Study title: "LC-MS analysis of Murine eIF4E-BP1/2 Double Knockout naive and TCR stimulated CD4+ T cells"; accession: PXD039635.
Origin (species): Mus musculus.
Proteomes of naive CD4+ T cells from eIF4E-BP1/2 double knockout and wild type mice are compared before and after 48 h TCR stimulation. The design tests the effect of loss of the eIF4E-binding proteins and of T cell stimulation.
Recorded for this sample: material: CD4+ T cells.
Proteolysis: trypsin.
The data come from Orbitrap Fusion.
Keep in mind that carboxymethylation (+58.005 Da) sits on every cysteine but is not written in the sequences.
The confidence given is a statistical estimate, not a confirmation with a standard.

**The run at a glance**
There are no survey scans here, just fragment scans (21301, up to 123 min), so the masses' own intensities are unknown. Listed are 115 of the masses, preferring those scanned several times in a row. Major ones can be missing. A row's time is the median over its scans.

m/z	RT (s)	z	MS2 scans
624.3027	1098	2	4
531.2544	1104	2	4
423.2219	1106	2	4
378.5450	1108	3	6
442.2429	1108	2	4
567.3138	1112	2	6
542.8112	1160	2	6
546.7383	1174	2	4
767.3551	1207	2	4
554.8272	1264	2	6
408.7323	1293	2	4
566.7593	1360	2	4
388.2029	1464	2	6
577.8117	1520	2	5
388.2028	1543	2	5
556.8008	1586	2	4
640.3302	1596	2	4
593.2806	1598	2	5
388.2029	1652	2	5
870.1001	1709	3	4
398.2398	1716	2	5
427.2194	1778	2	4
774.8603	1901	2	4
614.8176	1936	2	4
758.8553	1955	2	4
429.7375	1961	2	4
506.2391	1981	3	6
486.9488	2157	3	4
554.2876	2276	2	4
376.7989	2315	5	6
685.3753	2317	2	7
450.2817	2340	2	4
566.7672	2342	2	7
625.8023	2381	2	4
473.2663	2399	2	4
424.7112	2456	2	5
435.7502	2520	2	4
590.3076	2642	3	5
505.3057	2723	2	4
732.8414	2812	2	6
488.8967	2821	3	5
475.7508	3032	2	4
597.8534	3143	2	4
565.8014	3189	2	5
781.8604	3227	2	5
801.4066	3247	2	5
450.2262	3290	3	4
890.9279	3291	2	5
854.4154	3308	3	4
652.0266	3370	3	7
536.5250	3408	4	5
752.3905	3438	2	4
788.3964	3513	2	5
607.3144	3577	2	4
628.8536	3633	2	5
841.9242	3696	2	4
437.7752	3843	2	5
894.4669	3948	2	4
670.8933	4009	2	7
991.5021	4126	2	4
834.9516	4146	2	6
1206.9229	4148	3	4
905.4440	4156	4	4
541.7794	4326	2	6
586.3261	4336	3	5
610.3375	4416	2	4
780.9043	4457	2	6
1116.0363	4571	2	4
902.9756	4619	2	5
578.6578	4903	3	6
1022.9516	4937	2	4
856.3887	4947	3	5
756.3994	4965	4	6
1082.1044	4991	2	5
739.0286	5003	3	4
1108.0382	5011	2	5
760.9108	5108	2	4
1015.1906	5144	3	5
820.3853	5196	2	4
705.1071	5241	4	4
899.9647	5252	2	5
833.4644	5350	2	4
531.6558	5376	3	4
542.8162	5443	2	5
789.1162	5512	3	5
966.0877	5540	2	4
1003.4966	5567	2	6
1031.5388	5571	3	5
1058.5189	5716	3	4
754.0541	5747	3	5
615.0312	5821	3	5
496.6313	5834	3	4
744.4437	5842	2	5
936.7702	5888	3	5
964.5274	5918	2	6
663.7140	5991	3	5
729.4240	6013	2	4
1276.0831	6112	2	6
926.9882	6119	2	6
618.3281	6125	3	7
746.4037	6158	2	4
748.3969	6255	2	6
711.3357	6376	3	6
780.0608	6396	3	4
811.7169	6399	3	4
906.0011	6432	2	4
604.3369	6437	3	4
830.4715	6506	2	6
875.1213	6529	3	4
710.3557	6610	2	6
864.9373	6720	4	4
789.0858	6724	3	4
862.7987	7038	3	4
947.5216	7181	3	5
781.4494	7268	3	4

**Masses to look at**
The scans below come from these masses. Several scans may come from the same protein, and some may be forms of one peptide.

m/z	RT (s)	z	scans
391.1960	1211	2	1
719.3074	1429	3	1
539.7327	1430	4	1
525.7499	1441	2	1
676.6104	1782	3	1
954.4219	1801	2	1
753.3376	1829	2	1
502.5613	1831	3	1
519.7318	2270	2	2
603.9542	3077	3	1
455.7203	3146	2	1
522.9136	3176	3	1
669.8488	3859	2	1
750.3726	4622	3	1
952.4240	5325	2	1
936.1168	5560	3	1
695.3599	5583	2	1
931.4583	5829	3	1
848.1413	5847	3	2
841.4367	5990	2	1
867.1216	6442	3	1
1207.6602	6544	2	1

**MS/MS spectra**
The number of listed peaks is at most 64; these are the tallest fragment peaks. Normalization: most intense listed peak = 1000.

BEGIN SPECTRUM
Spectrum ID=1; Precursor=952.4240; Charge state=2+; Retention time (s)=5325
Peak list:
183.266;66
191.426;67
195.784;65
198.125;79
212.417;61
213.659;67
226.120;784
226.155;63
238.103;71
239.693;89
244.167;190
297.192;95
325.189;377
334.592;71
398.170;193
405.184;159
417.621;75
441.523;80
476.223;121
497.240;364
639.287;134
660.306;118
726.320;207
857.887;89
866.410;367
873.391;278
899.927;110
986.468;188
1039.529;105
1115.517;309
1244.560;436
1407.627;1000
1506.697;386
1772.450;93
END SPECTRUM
Fragment assignments:
y2: 244.167
y3: 405.184
y4: 476.223
y5: 639.287
y6: 726.320
y7: 873.391
y8: 986.468
y9: 1115.517
y10: 1244.560
y11: 1407.627
y12: 1506.697
y14++: 866.410
b4: 398.170
b5: 497.240
b6: 660.306
y14-NH3++: 857.887
int(PQ-CO): 198.125
int(PQ): 226.120
int(PQV): 325.189
Candidate sequences: {"GDPQVYEELFSYACPK": 0.99}
Source protein: Eukaryotic translation initiation factor 3 subunit L (Eif3l, Q8QZY1)

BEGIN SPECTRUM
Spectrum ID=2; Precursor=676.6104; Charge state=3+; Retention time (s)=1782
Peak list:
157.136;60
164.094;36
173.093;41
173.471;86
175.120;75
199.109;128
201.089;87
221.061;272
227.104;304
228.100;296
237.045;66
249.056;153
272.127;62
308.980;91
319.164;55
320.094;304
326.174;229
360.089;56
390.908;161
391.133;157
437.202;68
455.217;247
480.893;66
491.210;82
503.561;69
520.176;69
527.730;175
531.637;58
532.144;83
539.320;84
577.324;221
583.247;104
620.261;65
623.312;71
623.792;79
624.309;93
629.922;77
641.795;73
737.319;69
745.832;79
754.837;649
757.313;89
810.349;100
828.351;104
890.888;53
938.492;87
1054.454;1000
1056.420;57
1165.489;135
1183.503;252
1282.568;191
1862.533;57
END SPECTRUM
Fragment assignments:
y3: 319.164
y5: 491.210
y6: 620.261
y7: 757.313
y8: 828.351
y10: 1054.454
y10++: 527.730
y11: 1183.503
y12: 1282.568
y12++: 641.795
y14++: 754.837
b2: 249.056
b3: 320.094
b4: 391.133
b5: 520.176
y8-H2O: 810.349
y11-H2O: 1165.489
y11-H2O++: 583.247
y14-H2O++: 745.832
a2: 221.061
int(AE-CO): 173.093
int(EP-CO): 199.109
int(AE): 201.089
int(EP): 227.104
int(AAE): 272.127
int(PEV): 326.174
int(EPEV): 455.217
Candidate sequences: {"SCAAEPEVEPEAHEGDGDK": 0.99}
Source protein: Hepatoma-derived growth factor (Hdgf, P51859)

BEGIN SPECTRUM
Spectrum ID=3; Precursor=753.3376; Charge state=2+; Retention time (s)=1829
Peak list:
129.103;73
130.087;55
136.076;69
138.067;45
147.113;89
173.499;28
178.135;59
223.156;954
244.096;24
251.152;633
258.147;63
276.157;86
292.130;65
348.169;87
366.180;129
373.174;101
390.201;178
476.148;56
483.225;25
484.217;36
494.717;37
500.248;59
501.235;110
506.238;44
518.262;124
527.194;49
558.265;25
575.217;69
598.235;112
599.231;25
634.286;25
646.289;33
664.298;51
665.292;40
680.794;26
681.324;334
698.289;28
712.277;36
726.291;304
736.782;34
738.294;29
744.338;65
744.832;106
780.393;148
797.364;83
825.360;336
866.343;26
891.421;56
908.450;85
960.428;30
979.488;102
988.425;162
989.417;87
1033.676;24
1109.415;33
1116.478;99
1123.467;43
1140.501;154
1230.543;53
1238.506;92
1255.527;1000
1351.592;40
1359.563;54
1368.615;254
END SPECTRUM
Fragment assignments:
y1: 147.113
y2: 276.157
y3: 390.201
y4: 518.262
y5: 681.324
y6: 780.393
y7: 908.450
y8: 979.488
y9: 1140.501
y10: 1255.527
y11: 1368.615
b2: 251.152
b3: 366.180
b4: 527.194
b5: 598.235
b6: 726.291
b7: 825.360
b8: 988.425
b8++: 494.717
b9: 1116.478
b11: 1359.563
y1-H2O: 129.103
y1-NH3: 130.087
y2-H2O: 258.147
y3-NH3: 373.174
y4-H2O: 500.248
y4-NH3: 501.235
y5-NH3: 664.298
y7-NH3: 891.421
y10-NH3: 1238.506
y11-NH3: 1351.592
b3-H2O: 348.169
a2: 223.156
a7: 797.364
a8: 960.428
prec-H2O++: 744.338
prec-NH3++: 744.832
int(NE): 244.096
int(YQ): 292.130
int(DCAQ): 476.148
immonium Y: 136.076
Candidate sequences: {"HIDCAQVYQNEK": 0.99}
Source protein: Aldo-keto reductase family 1 member B1 (Akr1b1, P45376)

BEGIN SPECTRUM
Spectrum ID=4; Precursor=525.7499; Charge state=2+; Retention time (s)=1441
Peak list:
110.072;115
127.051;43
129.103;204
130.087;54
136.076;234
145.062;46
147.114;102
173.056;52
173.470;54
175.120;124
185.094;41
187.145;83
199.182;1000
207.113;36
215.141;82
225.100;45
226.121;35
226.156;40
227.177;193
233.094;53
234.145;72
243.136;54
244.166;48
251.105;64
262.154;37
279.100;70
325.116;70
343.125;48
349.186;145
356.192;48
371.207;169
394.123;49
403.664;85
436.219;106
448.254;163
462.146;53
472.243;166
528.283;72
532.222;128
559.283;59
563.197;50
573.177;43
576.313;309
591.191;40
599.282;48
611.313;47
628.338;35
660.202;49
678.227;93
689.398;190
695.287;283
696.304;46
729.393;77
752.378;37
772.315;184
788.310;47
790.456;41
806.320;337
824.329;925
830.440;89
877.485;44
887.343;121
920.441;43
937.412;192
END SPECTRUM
Fragment assignments:
y1: 147.114
y2: 234.145
y3: 371.207
y4: 532.222
y5: 695.287
y6: 824.329
y7: 937.412
b2: 227.177
y1-H2O: 129.103
y1-NH3: 130.087
y6-H2O: 806.320
y6-H2O++: 403.664
a2: 199.182
int(IE-CO): 215.141
int(HS): 225.100
int(IE): 243.136
int(YCH): 462.146
int(EYCH): 591.191
immonium H: 110.072
immonium Y: 136.076
Candidate sequences: {"LIEYCHSK": 0.99}
Source protein: Aldo-keto reductase family 1 member B1 (Akr1b1, P45376)

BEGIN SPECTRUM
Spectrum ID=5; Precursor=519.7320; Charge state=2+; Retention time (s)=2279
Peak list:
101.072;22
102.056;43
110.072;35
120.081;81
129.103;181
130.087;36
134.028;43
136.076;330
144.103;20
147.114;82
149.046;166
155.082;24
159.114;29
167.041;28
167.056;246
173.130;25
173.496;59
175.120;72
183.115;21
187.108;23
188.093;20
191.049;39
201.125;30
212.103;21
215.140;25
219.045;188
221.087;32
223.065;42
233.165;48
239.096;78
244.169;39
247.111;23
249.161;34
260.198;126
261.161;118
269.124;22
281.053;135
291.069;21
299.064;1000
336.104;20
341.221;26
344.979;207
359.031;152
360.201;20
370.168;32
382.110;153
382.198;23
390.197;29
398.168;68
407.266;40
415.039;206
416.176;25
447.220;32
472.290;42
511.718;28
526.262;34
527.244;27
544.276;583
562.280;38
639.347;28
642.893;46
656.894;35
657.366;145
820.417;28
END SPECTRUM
Fragment assignments:
y1: 147.114
y3: 390.197
y4: 447.220
y5: 544.276
y6: 657.366
y7: 820.417
b2: 219.045
b3: 382.110
y1-H2O: 129.103
y1-NH3: 130.087
y5-H2O: 526.262
y5-NH3: 527.244
y6-H2O: 639.347
a1: 134.028
a2: 191.049
int(PGN): 269.124
int(PGNE): 398.168
immonium E: 102.056
immonium Y: 136.076
Candidate sequences: {"CGYLPGNEK": 0.99}
Source protein: Proteasome activator complex subunit 2 (Psme2, P97372)

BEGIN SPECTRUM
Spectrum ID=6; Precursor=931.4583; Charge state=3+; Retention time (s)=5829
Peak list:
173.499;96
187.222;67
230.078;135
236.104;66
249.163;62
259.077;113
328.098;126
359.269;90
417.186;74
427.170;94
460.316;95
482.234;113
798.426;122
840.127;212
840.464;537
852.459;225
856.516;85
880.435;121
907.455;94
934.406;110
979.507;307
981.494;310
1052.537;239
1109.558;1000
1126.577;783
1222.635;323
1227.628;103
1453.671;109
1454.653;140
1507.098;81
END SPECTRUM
Fragment assignments:
y3: 359.269
y4: 460.316
y7: 852.459
y8: 981.494
y9: 1052.537
y10: 1109.558
y11: 1222.635
y16++: 907.455
b2: 230.078
b8: 880.435
b9: 979.507
b10: 1126.577
b13-H2O: 1453.671
b13-NH3: 1454.653
int(PC): 259.077
Candidate sequences: {"DNVPFHGLVFPCSVLGAEDNYTLVK": 0.90}
Source protein: Methionine--tRNA ligase, cytoplasmic (Mars1, Q68FL6)

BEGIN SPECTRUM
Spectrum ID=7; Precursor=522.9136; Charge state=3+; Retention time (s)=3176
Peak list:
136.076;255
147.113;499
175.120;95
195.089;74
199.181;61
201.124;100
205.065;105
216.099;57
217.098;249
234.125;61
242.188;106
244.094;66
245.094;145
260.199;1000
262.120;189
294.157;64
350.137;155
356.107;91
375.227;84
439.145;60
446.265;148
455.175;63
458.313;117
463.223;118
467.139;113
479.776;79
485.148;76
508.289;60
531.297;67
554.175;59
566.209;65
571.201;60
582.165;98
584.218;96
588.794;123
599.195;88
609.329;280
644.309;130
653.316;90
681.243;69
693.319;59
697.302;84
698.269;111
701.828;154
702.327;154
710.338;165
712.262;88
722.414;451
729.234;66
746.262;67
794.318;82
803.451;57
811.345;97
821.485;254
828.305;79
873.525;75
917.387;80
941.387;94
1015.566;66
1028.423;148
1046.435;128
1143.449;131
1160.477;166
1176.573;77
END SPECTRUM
Fragment assignments:
y1: 147.113
y2: 260.199
y3: 375.227
y4: 446.265
y5: 609.329
y6: 722.414
y7: 821.485
y8++: 479.776
y9: 1015.566
y9++: 508.289
y10: 1176.573
y10++: 588.794
y11++: 653.316
y12++: 710.338
b2: 262.120
b6: 746.262
y2-H2O: 242.188
y11-H2O++: 644.309
y12-NH3++: 701.828
b2-NH3: 245.094
b6-NH3: 729.234
b7-NH3: 828.305
b8-NH3: 941.387
a2: 234.125
int(GH): 195.089
int(NE-CO): 216.099
int(NE): 244.094
int(GHV): 294.157
int(YAD): 350.137
int(CGH): 356.107
int(CGHV): 455.175
int(LYAD): 463.223
int(ECGH): 485.148
immonium Y: 136.076
y12-NH3++ iso1: 702.327
Candidate sequences: {"FNECGHVLYADIK": 0.99}
Source protein: Heterogeneous nuclear ribonucleoprotein M (Hnrnpm, Q9D0E1)

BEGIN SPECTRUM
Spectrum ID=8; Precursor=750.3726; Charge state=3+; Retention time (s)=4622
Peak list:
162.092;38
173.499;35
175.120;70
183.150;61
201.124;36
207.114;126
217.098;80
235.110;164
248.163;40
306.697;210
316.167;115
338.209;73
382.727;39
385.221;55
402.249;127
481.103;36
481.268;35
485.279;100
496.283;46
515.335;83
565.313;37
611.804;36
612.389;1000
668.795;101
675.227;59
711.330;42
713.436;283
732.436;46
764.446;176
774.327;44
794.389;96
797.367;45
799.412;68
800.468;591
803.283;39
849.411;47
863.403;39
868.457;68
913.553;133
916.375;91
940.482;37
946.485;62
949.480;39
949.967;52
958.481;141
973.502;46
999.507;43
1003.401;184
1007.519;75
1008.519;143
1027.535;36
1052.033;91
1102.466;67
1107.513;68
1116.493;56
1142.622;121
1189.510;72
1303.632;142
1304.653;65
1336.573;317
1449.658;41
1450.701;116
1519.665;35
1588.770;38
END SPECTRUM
Fragment assignments:
y1: 175.120
y3: 402.249
y4: 515.335
y5: 612.389
y5++: 306.697
y6: 713.436
y7: 800.468
y8: 913.553
y11: 1142.622
y12: 1303.632
y13: 1450.701
y14++: 794.389
y17++: 958.481
b2: 235.110
b7: 799.412
b8: 946.485
b12: 1336.573
b12++: 668.795
b13: 1449.658
y3-NH3: 385.221
y15-H2O++: 849.411
y17-H2O++: 949.480
y17-NH3++: 949.967
y18-NH3++: 999.507
b2-H2O: 217.098
b3-H2O: 316.167
b14-NH3: 1519.665
a2: 207.114
int(SL): 201.124
Candidate sequences: {"FSVSLQHFCGGDLSTPIQVR": 0.99}
Source protein: Copine-1 (Cpne1, Q8C166)

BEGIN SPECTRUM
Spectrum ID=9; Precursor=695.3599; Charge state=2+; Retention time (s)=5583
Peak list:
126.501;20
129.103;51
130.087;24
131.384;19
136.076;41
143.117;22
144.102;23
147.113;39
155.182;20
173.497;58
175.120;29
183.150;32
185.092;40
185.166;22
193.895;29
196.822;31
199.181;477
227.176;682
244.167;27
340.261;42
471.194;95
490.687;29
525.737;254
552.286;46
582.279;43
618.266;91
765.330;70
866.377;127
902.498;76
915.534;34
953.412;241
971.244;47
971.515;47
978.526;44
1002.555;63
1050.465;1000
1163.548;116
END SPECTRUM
Fragment assignments:
y1: 147.113
y3: 471.194
y4: 618.266
y5: 765.330
y6: 866.377
y7: 953.412
y8: 1050.465
y8++: 525.737
y9: 1163.548
y9++: 582.279
b2: 227.176
b3: 340.261
y1-H2O: 129.103
y1-NH3: 130.087
a2: 199.181
int(PS): 185.092
immonium Y: 136.076
Candidate sequences: {"LLLPSTFFCYK": 0.99}
Source protein: E3 SUMO-protein ligase RanBP2 (Ranbp2, Q9ERU9)

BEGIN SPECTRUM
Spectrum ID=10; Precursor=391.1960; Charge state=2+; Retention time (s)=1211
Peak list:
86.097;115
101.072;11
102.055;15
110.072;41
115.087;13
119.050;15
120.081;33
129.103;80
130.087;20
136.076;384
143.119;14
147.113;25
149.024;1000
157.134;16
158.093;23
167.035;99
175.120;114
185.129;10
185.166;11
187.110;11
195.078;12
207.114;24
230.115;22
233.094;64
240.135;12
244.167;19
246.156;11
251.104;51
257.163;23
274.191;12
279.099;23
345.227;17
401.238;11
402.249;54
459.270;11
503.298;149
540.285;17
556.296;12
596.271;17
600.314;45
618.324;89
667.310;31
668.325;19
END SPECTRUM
Fragment assignments:
y1: 175.120
y2: 274.191
y3: 345.227
y4: 402.249
y5: 503.298
y6: 618.324
b2: 279.099
y1-NH3: 158.093
y2-NH3: 257.163
y6-H2O: 600.314
a2: 251.104
int(TGA): 230.115
immonium Y: 136.076
Candidate sequences: {"YDTGAVR": 0.99}
Source protein: E3 SUMO-protein ligase RanBP2 (Ranbp2, Q9ERU9)

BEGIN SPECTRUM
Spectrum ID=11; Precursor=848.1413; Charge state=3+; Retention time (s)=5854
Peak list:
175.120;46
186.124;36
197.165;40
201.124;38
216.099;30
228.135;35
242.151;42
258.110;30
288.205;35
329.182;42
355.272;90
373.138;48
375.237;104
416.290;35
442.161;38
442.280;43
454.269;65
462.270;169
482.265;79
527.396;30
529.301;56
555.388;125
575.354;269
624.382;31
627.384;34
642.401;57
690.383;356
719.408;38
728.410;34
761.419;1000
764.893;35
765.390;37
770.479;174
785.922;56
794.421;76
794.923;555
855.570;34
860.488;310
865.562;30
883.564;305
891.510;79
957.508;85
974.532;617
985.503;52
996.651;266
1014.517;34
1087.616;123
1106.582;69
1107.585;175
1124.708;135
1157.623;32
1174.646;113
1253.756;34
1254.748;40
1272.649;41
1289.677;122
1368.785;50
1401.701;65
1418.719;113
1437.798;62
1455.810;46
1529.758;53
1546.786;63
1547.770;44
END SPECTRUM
Fragment assignments:
y1: 175.120
y2: 288.205
y3: 375.237
y4: 462.270
y5: 575.354
y6: 690.383
y7: 761.419
y8: 860.488
y9: 974.532
y10: 1087.616
y11: 1174.646
y12: 1289.677
y13: 1418.719
y14: 1546.786
b3: 355.272
b5: 555.388
b7: 770.479
b8: 883.564
b9: 996.651
b10: 1124.708
b11: 1253.756
b11++: 627.384
b12: 1368.785
b13: 1455.810
b13++: 728.410
b16++: 891.510
y9-NH3: 957.508
y11-NH3: 1157.623
y12-NH3: 1272.649
y13-NH3: 1401.701
y14-NH3: 1529.758
y14-H2O++: 764.893
b8-H2O: 865.562
b13-H2O: 1437.798
b13-H2O++: 719.408
a5: 527.396
a8: 855.570
int(IS): 201.124
int(SQ): 216.099
int(LN): 228.135
int(QL): 242.151
int(QE): 258.110
int(LSQ): 329.182
int(QED): 373.138
y14-H2O++ iso1: 765.390
Candidate sequences: {"KIISLSQLLQEDSLNVADLSSLR": 0.99}
Source protein: Proteasome activator complex subunit 2 (Psme2, P97372)

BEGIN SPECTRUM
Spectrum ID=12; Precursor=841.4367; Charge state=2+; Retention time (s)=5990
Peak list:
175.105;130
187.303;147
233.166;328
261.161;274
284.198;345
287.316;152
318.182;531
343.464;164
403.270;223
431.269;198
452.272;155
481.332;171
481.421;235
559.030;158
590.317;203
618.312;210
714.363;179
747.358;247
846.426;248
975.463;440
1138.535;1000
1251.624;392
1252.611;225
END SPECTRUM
Fragment assignments:
y5: 618.312
y6: 747.358
y7: 846.426
y8: 975.463
y9: 1138.535
y10: 1251.624
b2: 261.161
b3: 318.182
b4: 431.269
a2: 233.166
a4: 403.270
int(LGL): 284.198
Candidate sequences: {"FLGLLYEVEENIDK": 0.99}
Source protein: E3 SUMO-protein ligase RanBP2 (Ranbp2, Q9ERU9)

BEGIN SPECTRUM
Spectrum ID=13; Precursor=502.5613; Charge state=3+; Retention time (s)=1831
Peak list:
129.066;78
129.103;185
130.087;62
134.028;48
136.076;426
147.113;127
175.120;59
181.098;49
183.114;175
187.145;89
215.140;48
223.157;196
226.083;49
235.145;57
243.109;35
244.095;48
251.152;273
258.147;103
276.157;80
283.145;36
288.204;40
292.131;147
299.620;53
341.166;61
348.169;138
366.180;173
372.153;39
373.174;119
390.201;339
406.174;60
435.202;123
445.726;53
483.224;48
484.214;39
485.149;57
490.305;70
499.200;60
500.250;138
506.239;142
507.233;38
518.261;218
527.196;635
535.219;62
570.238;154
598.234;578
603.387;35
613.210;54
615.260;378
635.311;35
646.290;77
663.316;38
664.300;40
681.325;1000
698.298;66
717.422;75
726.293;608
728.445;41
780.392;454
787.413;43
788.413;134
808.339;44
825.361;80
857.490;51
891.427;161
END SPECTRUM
The same neutral mass as scan 3, at another charge and at about the same time. The peaks in common include scan 3's b6, b7, y1, y2, y3, y4, y5 and y6.
Fragment assignments:
y1: 147.113
y2: 276.157
y3: 390.201
y4: 518.261
y5: 681.325
y5++: 341.166
y6: 780.392
b2: 251.152
b3: 366.180
b4: 527.196
b5: 598.234
b5++: 299.620
b6: 726.293
b7: 825.361
y1-H2O: 129.103
y1-NH3: 130.087
y2-H2O: 258.147
y3-NH3: 373.174
y4-H2O: 500.250
y5-H2O: 663.316
y5-NH3: 664.300
y7-NH3: 891.427
y7-H2O++: 445.726
b3-H2O: 348.169
b7-NH3: 808.339
a2: 223.157
a4: 499.200
a5: 570.238
a6: 698.298
int(NE-H2O): 226.083
int(QN): 243.109
int(NE): 244.095
int(YQ): 292.131
int(QNE): 372.153
int(YQN): 406.174
int(YQNE): 535.219
immonium Y: 136.076
Candidate sequences: {"HIDCAQVYQNEK": 0.99}
Source protein: Aldo-keto reductase family 1 member B1 (Akr1b1, P45376)

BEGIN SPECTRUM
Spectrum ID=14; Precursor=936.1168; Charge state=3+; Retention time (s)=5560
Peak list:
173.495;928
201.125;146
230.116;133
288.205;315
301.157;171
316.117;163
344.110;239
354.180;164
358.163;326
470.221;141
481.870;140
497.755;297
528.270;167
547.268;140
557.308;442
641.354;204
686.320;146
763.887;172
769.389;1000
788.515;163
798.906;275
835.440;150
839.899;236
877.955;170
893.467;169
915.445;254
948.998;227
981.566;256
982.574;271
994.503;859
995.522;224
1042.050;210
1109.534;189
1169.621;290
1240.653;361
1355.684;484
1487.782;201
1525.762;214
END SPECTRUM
Fragment assignments:
y2: 288.205
y5: 557.308
y7: 769.389
y10: 994.503
y10++: 497.755
y11: 1109.534
y17++: 839.899
b3: 358.163
b6: 641.354
a2: 201.125
int(PAGQ): 354.180
Candidate sequences: {"DLEVLAEIASSPAGQTDDPGAPDGPDLR": 0.90}
Source protein: Protein VAC14 homolog (Vac14, Q80WQ2)

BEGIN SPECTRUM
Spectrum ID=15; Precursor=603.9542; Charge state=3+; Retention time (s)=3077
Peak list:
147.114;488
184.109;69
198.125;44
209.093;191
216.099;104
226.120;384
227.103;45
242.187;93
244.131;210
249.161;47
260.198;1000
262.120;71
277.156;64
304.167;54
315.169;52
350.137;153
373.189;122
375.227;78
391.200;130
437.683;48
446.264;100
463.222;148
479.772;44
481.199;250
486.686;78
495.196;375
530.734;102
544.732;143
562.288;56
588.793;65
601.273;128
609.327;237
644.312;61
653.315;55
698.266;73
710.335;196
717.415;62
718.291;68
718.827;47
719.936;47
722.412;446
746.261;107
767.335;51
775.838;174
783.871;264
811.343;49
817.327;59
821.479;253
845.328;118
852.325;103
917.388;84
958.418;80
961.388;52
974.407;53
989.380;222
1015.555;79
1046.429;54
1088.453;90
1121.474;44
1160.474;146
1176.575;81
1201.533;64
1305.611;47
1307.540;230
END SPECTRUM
Relative to scan 7, this peptide measures about 243.12 Da heavier. Shared peaks include scan 7's y6, y7, y8++, y9, y10, y10++, y11++ and y12++. Shifted by that mass: that scan's b6 to 989.380 (b8 here).
Fragment assignments:
y1: 147.114
y2: 260.198
y3: 375.227
y4: 446.264
y5: 609.327
y6: 722.412
y7: 821.479
y8++: 479.772
y9: 1015.555
y10: 1176.575
y10++: 588.793
y11: 1305.611
y11++: 653.315
y12++: 710.335
y13++: 783.871
b2: 244.131
b3: 391.200
b7: 852.325
b8: 989.380
b8++: 495.196
b9: 1088.453
b9++: 544.732
b10: 1201.533
b10++: 601.273
b13++: 775.838
y2-H2O: 242.187
y11-H2O++: 644.312
b2-H2O: 226.120
b2-NH3: 227.103
b3-H2O: 373.189
b8-NH3++: 486.686
a8: 961.388
int(LY-CO): 249.161
int(FN): 262.120
int(LY): 277.156
int(YAD): 350.137
int(LYAD): 463.222
Candidate sequences: {"DKFNECGHVLYADIK": 0.99}
Source protein: Heterogeneous nuclear ribonucleoprotein M (Hnrnpm, Q9D0E1)

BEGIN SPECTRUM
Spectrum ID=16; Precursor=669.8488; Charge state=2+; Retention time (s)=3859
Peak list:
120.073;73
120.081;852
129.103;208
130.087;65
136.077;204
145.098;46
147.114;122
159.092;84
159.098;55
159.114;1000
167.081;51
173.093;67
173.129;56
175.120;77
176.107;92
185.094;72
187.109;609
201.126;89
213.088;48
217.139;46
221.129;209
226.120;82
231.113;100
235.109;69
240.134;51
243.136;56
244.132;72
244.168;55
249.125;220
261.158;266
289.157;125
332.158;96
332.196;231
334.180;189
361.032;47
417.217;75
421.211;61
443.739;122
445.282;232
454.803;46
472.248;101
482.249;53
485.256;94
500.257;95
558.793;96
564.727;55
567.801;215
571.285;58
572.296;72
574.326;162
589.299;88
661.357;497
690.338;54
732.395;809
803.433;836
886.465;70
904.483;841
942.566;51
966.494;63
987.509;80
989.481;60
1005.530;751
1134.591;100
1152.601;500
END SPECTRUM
Fragment assignments:
y1: 147.114
y2: 261.158
y3: 332.196
y4: 445.282
y5: 574.326
y6: 661.357
y7: 732.395
y8: 803.433
y9: 904.483
y10: 1005.530
y11: 1152.601
b2: 187.109
b3: 334.180
y1-H2O: 129.103
y1-NH3: 130.087
y2-NH3: 244.132
y9-H2O: 886.465
y9-H2O++: 443.739
y11-H2O: 1134.591
y11-H2O++: 567.801
b4-H2O: 417.217
b6-H2O: 589.299
a2: 159.114
int(TA-CO): 145.098
int(TA): 173.093
int(FT-CO): 221.129
int(FT-H2O): 231.113
int(EL): 243.136
int(FT): 249.125
int(FTTA): 421.211
immonium F: 120.081
Candidate sequences: {"SVFTTAASELANK": 0.99}
Source protein: E3 SUMO-protein ligase RanBP2 (Ranbp2, Q9ERU9)

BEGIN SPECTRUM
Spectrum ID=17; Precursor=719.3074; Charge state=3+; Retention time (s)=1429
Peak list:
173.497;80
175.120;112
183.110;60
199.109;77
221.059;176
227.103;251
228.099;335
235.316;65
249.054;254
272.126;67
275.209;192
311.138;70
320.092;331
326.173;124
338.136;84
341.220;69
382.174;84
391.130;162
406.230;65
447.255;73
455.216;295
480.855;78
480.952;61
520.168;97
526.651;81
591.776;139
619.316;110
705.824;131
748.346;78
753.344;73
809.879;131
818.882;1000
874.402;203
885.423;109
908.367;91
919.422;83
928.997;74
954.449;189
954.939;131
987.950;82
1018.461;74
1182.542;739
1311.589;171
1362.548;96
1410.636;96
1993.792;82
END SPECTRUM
Compared with scan 2, this peptide measures about 128.09 Da heavier. The peaks in common include scan 2's b2, b3, b4 and b5. Moved by the same mass: scan 2's y3 to 447.255 (y4 here), y5 to 619.316 (y6 here), y6 to 748.346 (y7 here), y7 to 885.423 (y8 here), y10 to 1182.542 (y11 here).
Fragment assignments:
y2: 275.209
y4: 447.255
y6: 619.316
y7: 748.346
y8: 885.423
y11: 1182.542
y11++: 591.776
y12: 1311.589
y13: 1410.636
y13++: 705.824
y15++: 818.882
y18++: 954.449
b2: 249.054
b3: 320.092
b4: 391.130
b5: 520.168
y15-H2O++: 809.879
y16-H2O++: 874.402
a2: 221.059
int(EP-CO): 199.109
int(EP): 227.103
int(AAE): 272.126
int(PEV): 326.173
int(EPEV): 455.216
Candidate sequences: {"SCAAEPEVEPEAHEGDGDKK": 0.99}
Source protein: Hepatoma-derived growth factor (Hdgf, P51859)

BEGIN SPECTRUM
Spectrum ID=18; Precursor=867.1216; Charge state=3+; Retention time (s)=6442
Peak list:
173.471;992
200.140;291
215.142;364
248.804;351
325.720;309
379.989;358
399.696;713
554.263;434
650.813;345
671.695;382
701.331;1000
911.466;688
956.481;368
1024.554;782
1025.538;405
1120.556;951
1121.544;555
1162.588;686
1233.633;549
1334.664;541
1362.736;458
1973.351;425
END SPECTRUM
Fragment assignments:
y10: 1120.556
y11: 1233.633
y12: 1334.664
b5: 554.263
b6: 701.331
b7++: 399.696
b8: 911.466
b9: 1024.554
int(TL): 215.142
Candidate sequences: {"HTDSLFPILLQTLSDESDEVVLK": 0.90}
Source protein: Protein VAC14 homolog (Vac14, Q80WQ2)

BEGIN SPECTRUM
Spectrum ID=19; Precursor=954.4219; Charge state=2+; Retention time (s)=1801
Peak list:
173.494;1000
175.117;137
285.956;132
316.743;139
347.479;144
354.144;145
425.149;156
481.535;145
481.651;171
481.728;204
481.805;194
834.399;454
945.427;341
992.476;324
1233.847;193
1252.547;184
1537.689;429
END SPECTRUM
Fragment assignments:
y1: 175.117
y8: 834.399
y10: 992.476
y12: 1252.547
y15: 1537.689
b3-NH3: 354.144
prec-H2O++: 945.427
Candidate sequences: {"QNQPTSCVSAPASSETSR": 0.90}
Source protein: E3 SUMO-protein ligase RanBP2 (Ranbp2, Q9ERU9)

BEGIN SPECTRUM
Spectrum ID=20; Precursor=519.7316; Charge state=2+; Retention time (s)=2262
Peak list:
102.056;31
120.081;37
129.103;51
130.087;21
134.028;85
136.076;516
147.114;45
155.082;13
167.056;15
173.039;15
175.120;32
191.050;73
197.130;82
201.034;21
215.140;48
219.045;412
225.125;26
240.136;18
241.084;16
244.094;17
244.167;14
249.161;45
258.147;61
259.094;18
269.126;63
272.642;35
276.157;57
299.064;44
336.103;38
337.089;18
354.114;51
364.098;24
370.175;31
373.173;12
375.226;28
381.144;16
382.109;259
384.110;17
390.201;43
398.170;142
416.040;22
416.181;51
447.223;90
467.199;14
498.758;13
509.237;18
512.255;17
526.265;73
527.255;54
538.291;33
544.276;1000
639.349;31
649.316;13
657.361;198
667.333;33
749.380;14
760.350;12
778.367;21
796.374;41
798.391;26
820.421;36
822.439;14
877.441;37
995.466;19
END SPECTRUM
Same precursor as scan 5 and at about the same time. Shared peaks include that scan's b2, b3, y1, y3, y4, y5, y6 and y7.
Fragment assignments:
y1: 147.114
y2: 276.157
y3: 390.201
y4: 447.223
y5: 544.276
y5++: 272.642
y6: 657.361
y7: 820.421
y8: 877.441
b2: 219.045
b3: 382.109
y1-H2O: 129.103
y1-NH3: 130.087
y2-H2O: 258.147
y3-NH3: 373.173
y5-H2O: 526.265
y6-H2O: 639.349
b2-H2O: 201.034
b3-H2O: 364.098
a1: 134.028
a2: 191.050
a3: 354.114
int(PG): 155.082
int(NE): 244.094
int(PGN): 269.126
int(PGNE): 398.170
immonium E: 102.056
immonium Y: 136.076
Candidate sequences: {"CGYLPGNEK": 0.99}
Source protein: Proteasome activator complex subunit 2 (Psme2, P97372)

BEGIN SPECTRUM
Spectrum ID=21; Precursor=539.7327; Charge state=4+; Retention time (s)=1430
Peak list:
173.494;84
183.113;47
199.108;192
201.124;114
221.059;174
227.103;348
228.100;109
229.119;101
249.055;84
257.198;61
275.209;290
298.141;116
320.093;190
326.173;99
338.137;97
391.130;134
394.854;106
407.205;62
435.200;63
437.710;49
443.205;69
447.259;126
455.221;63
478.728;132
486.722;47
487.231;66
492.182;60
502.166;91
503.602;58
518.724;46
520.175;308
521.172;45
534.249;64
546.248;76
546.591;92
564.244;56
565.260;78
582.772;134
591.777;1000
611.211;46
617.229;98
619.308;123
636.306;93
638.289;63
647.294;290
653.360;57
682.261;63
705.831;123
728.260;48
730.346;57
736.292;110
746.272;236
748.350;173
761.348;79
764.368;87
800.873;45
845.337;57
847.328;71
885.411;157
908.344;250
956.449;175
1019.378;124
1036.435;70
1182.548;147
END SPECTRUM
Same neutral mass as scan 17, at another charge and at about the same time. Shared peaks include scan 17's y2, y4, y6, y7, y8, y11, y11++ and y13++.
Fragment assignments:
y2: 275.209
y4: 447.259
y6: 619.308
y7: 748.350
y8: 885.411
y8++: 443.205
y9: 956.449
y9++: 478.728
y11: 1182.548
y11++: 591.777
y11+++: 394.854
y13++: 705.831
b2: 249.055
b3: 320.093
b4: 391.130
b5: 520.175
b6: 617.229
b7: 746.272
b8: 845.337
y2-H2O: 257.198
y7-H2O: 730.346
y10-H2O++: 534.249
y11-H2O++: 582.772
y12-H2O++: 647.294
y14-H2O++: 761.348
b5-H2O: 502.166
b7-H2O: 728.260
a2: 221.059
a5: 492.182
int(EP-CO): 199.108
int(EV-CO): 201.124
int(EP): 227.103
int(EV): 229.119
int(AEP): 298.141
int(PEV): 326.173
int(PEAH): 435.200
int(PEAHE): 564.244
Candidate sequences: {"SCAAEPEVEPEAHEGDGDKK": 0.99}
Source protein: Hepatoma-derived growth factor (Hdgf, P51859)

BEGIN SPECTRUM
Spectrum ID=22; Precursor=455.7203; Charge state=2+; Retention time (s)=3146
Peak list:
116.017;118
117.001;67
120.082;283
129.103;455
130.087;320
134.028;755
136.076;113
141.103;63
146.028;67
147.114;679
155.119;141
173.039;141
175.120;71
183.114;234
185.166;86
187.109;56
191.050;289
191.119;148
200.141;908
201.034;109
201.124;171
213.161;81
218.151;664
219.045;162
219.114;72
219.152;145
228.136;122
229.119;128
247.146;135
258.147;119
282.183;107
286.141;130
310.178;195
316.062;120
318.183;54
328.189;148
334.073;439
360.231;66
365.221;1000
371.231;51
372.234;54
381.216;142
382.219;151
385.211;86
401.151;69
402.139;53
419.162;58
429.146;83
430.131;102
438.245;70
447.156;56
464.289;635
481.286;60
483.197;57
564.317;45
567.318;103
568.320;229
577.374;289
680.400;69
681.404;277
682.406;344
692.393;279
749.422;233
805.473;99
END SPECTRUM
Fragment assignments:
y1: 147.114
y2: 218.151
y3: 365.221
y4: 464.289
y5: 577.374
y7: 749.422
b2: 219.045
b3: 334.073
b4: 447.156
y1-H2O: 129.103
y1-NH3: 130.087
y2-H2O: 200.141
y2-NH3: 201.124
b2-H2O: 201.034
b3-H2O: 316.062
b4-H2O: 429.146
a1: 134.028
a2: 191.050
a4: 419.162
int(LV-CO): 185.166
int(FA-CO): 191.119
int(LV): 213.161
int(FA): 219.114
int(VF-CO): 219.152
int(DL): 229.119
int(VF): 247.146
int(GDL): 286.141
int(VFA): 318.183
int(DLV): 328.189
int(LVF): 360.231
int(GDLV): 385.211
immonium F: 120.082
Candidate sequences: {"CGDLVFAK": 0.99}
Source protein: Hepatoma-derived growth factor (Hdgf, P51859)

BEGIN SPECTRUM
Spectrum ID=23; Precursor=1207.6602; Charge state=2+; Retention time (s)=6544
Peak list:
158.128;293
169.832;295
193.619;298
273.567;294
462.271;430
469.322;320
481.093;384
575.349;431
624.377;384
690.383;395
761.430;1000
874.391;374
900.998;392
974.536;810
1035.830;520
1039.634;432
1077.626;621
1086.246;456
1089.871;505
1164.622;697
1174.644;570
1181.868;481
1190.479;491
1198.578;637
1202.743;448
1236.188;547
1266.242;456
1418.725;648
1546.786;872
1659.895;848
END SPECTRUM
Relative to scan 11, the neutral mass is about 128.10 Da lighter. Shared peaks include scan 11's y4, y6, y9, y11, y13 and y14.
Fragment assignments:
y4: 462.271
y6: 690.383
y9: 974.536
y11: 1174.644
y13: 1418.725
y14: 1546.786
b6-H2O: 624.377
Candidate sequences: {"IISLSQLLQEDSLNVADLSSLR": 0.90}
Source protein: Proteasome activator complex subunit 2 (Psme2, P97372)

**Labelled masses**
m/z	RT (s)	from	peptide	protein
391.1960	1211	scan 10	YDTGAVR	Ranbp2
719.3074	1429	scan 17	SCAAEPEVEPEAHEGDGDKK	Hdgf
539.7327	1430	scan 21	SCAAEPEVEPEAHEGDGDKK	Hdgf
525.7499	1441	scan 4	LIEYCHSK	Akr1b1
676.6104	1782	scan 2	SCAAEPEVEPEAHEGDGDK	Hdgf
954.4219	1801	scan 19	QNQPTSCVSAPASSETSR	Ranbp2
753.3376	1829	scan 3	HIDCAQVYQNEK	Akr1b1
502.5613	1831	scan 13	HIDCAQVYQNEK	Akr1b1
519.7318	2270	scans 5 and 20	CGYLPGNEK	Psme2
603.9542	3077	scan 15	DKFNECGHVLYADIK	Hnrnpm
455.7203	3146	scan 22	CGDLVFAK	Hdgf
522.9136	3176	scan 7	FNECGHVLYADIK	Hnrnpm
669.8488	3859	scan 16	SVFTTAASELANK	Ranbp2
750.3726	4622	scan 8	FSVSLQHFCGGDLSTPIQVR	Cpne1
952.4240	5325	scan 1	GDPQVYEELFSYACPK	Eif3l
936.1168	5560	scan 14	DLEVLAEIASSPAGQTDDPGAPDGPDLR	Vac14
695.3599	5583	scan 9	LLLPSTFFCYK	Ranbp2
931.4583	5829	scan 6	DNVPFHGLVFPCSVLGAEDNYTLVK	Mars1
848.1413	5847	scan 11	KIISLSQLLQEDSLNVADLSSLR	Psme2
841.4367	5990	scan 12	FLGLLYEVEENIDK	Ranbp2
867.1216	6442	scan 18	HTDSLFPILLQTLSDESDEVVLK	Vac14
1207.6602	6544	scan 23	IISLSQLLQEDSLNVADLSSLR	Psme2

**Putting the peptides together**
- Scans 2, 17, 21 and 22: 3 peptides of Hepatoma-derived growth factor (Hdgf, P51859). These scans cover residues 12-19 and 107-126 of its 237 residues.
- Scans 3, 4 and 13: 2 peptides of Aldo-keto reductase family 1 member B1 (Akr1b1, P45376). These scans cover residues 42-53 and 196-203 of its 316 residues.
- Scans 5, 11, 20 and 23: 3 peptides of Proteasome activator complex subunit 2 (Psme2, P97372). These scans cover residues 39-61 and 91-99 of its 239 residues.
- Scans 7 and 15: 2 peptides of Heterogeneous nuclear ribonucleoprotein M (Hnrnpm, Q9D0E1). These scans cover residues 670-684 of its 729 residues.
- Scans 9, 10, 12, 16 and 19: 5 peptides of E3 SUMO-protein ligase RanBP2 (Ranbp2, Q9ERU9). These scans cover residues 65-78, 422-428, 1134-1146, 1587-1604 and 2488-2498 of its 3053 residues.
- Scans 14 and 18: 2 peptides of Protein VAC14 homolog (Vac14, Q80WQ2). These scans cover residues 439-489 of its 782 residues.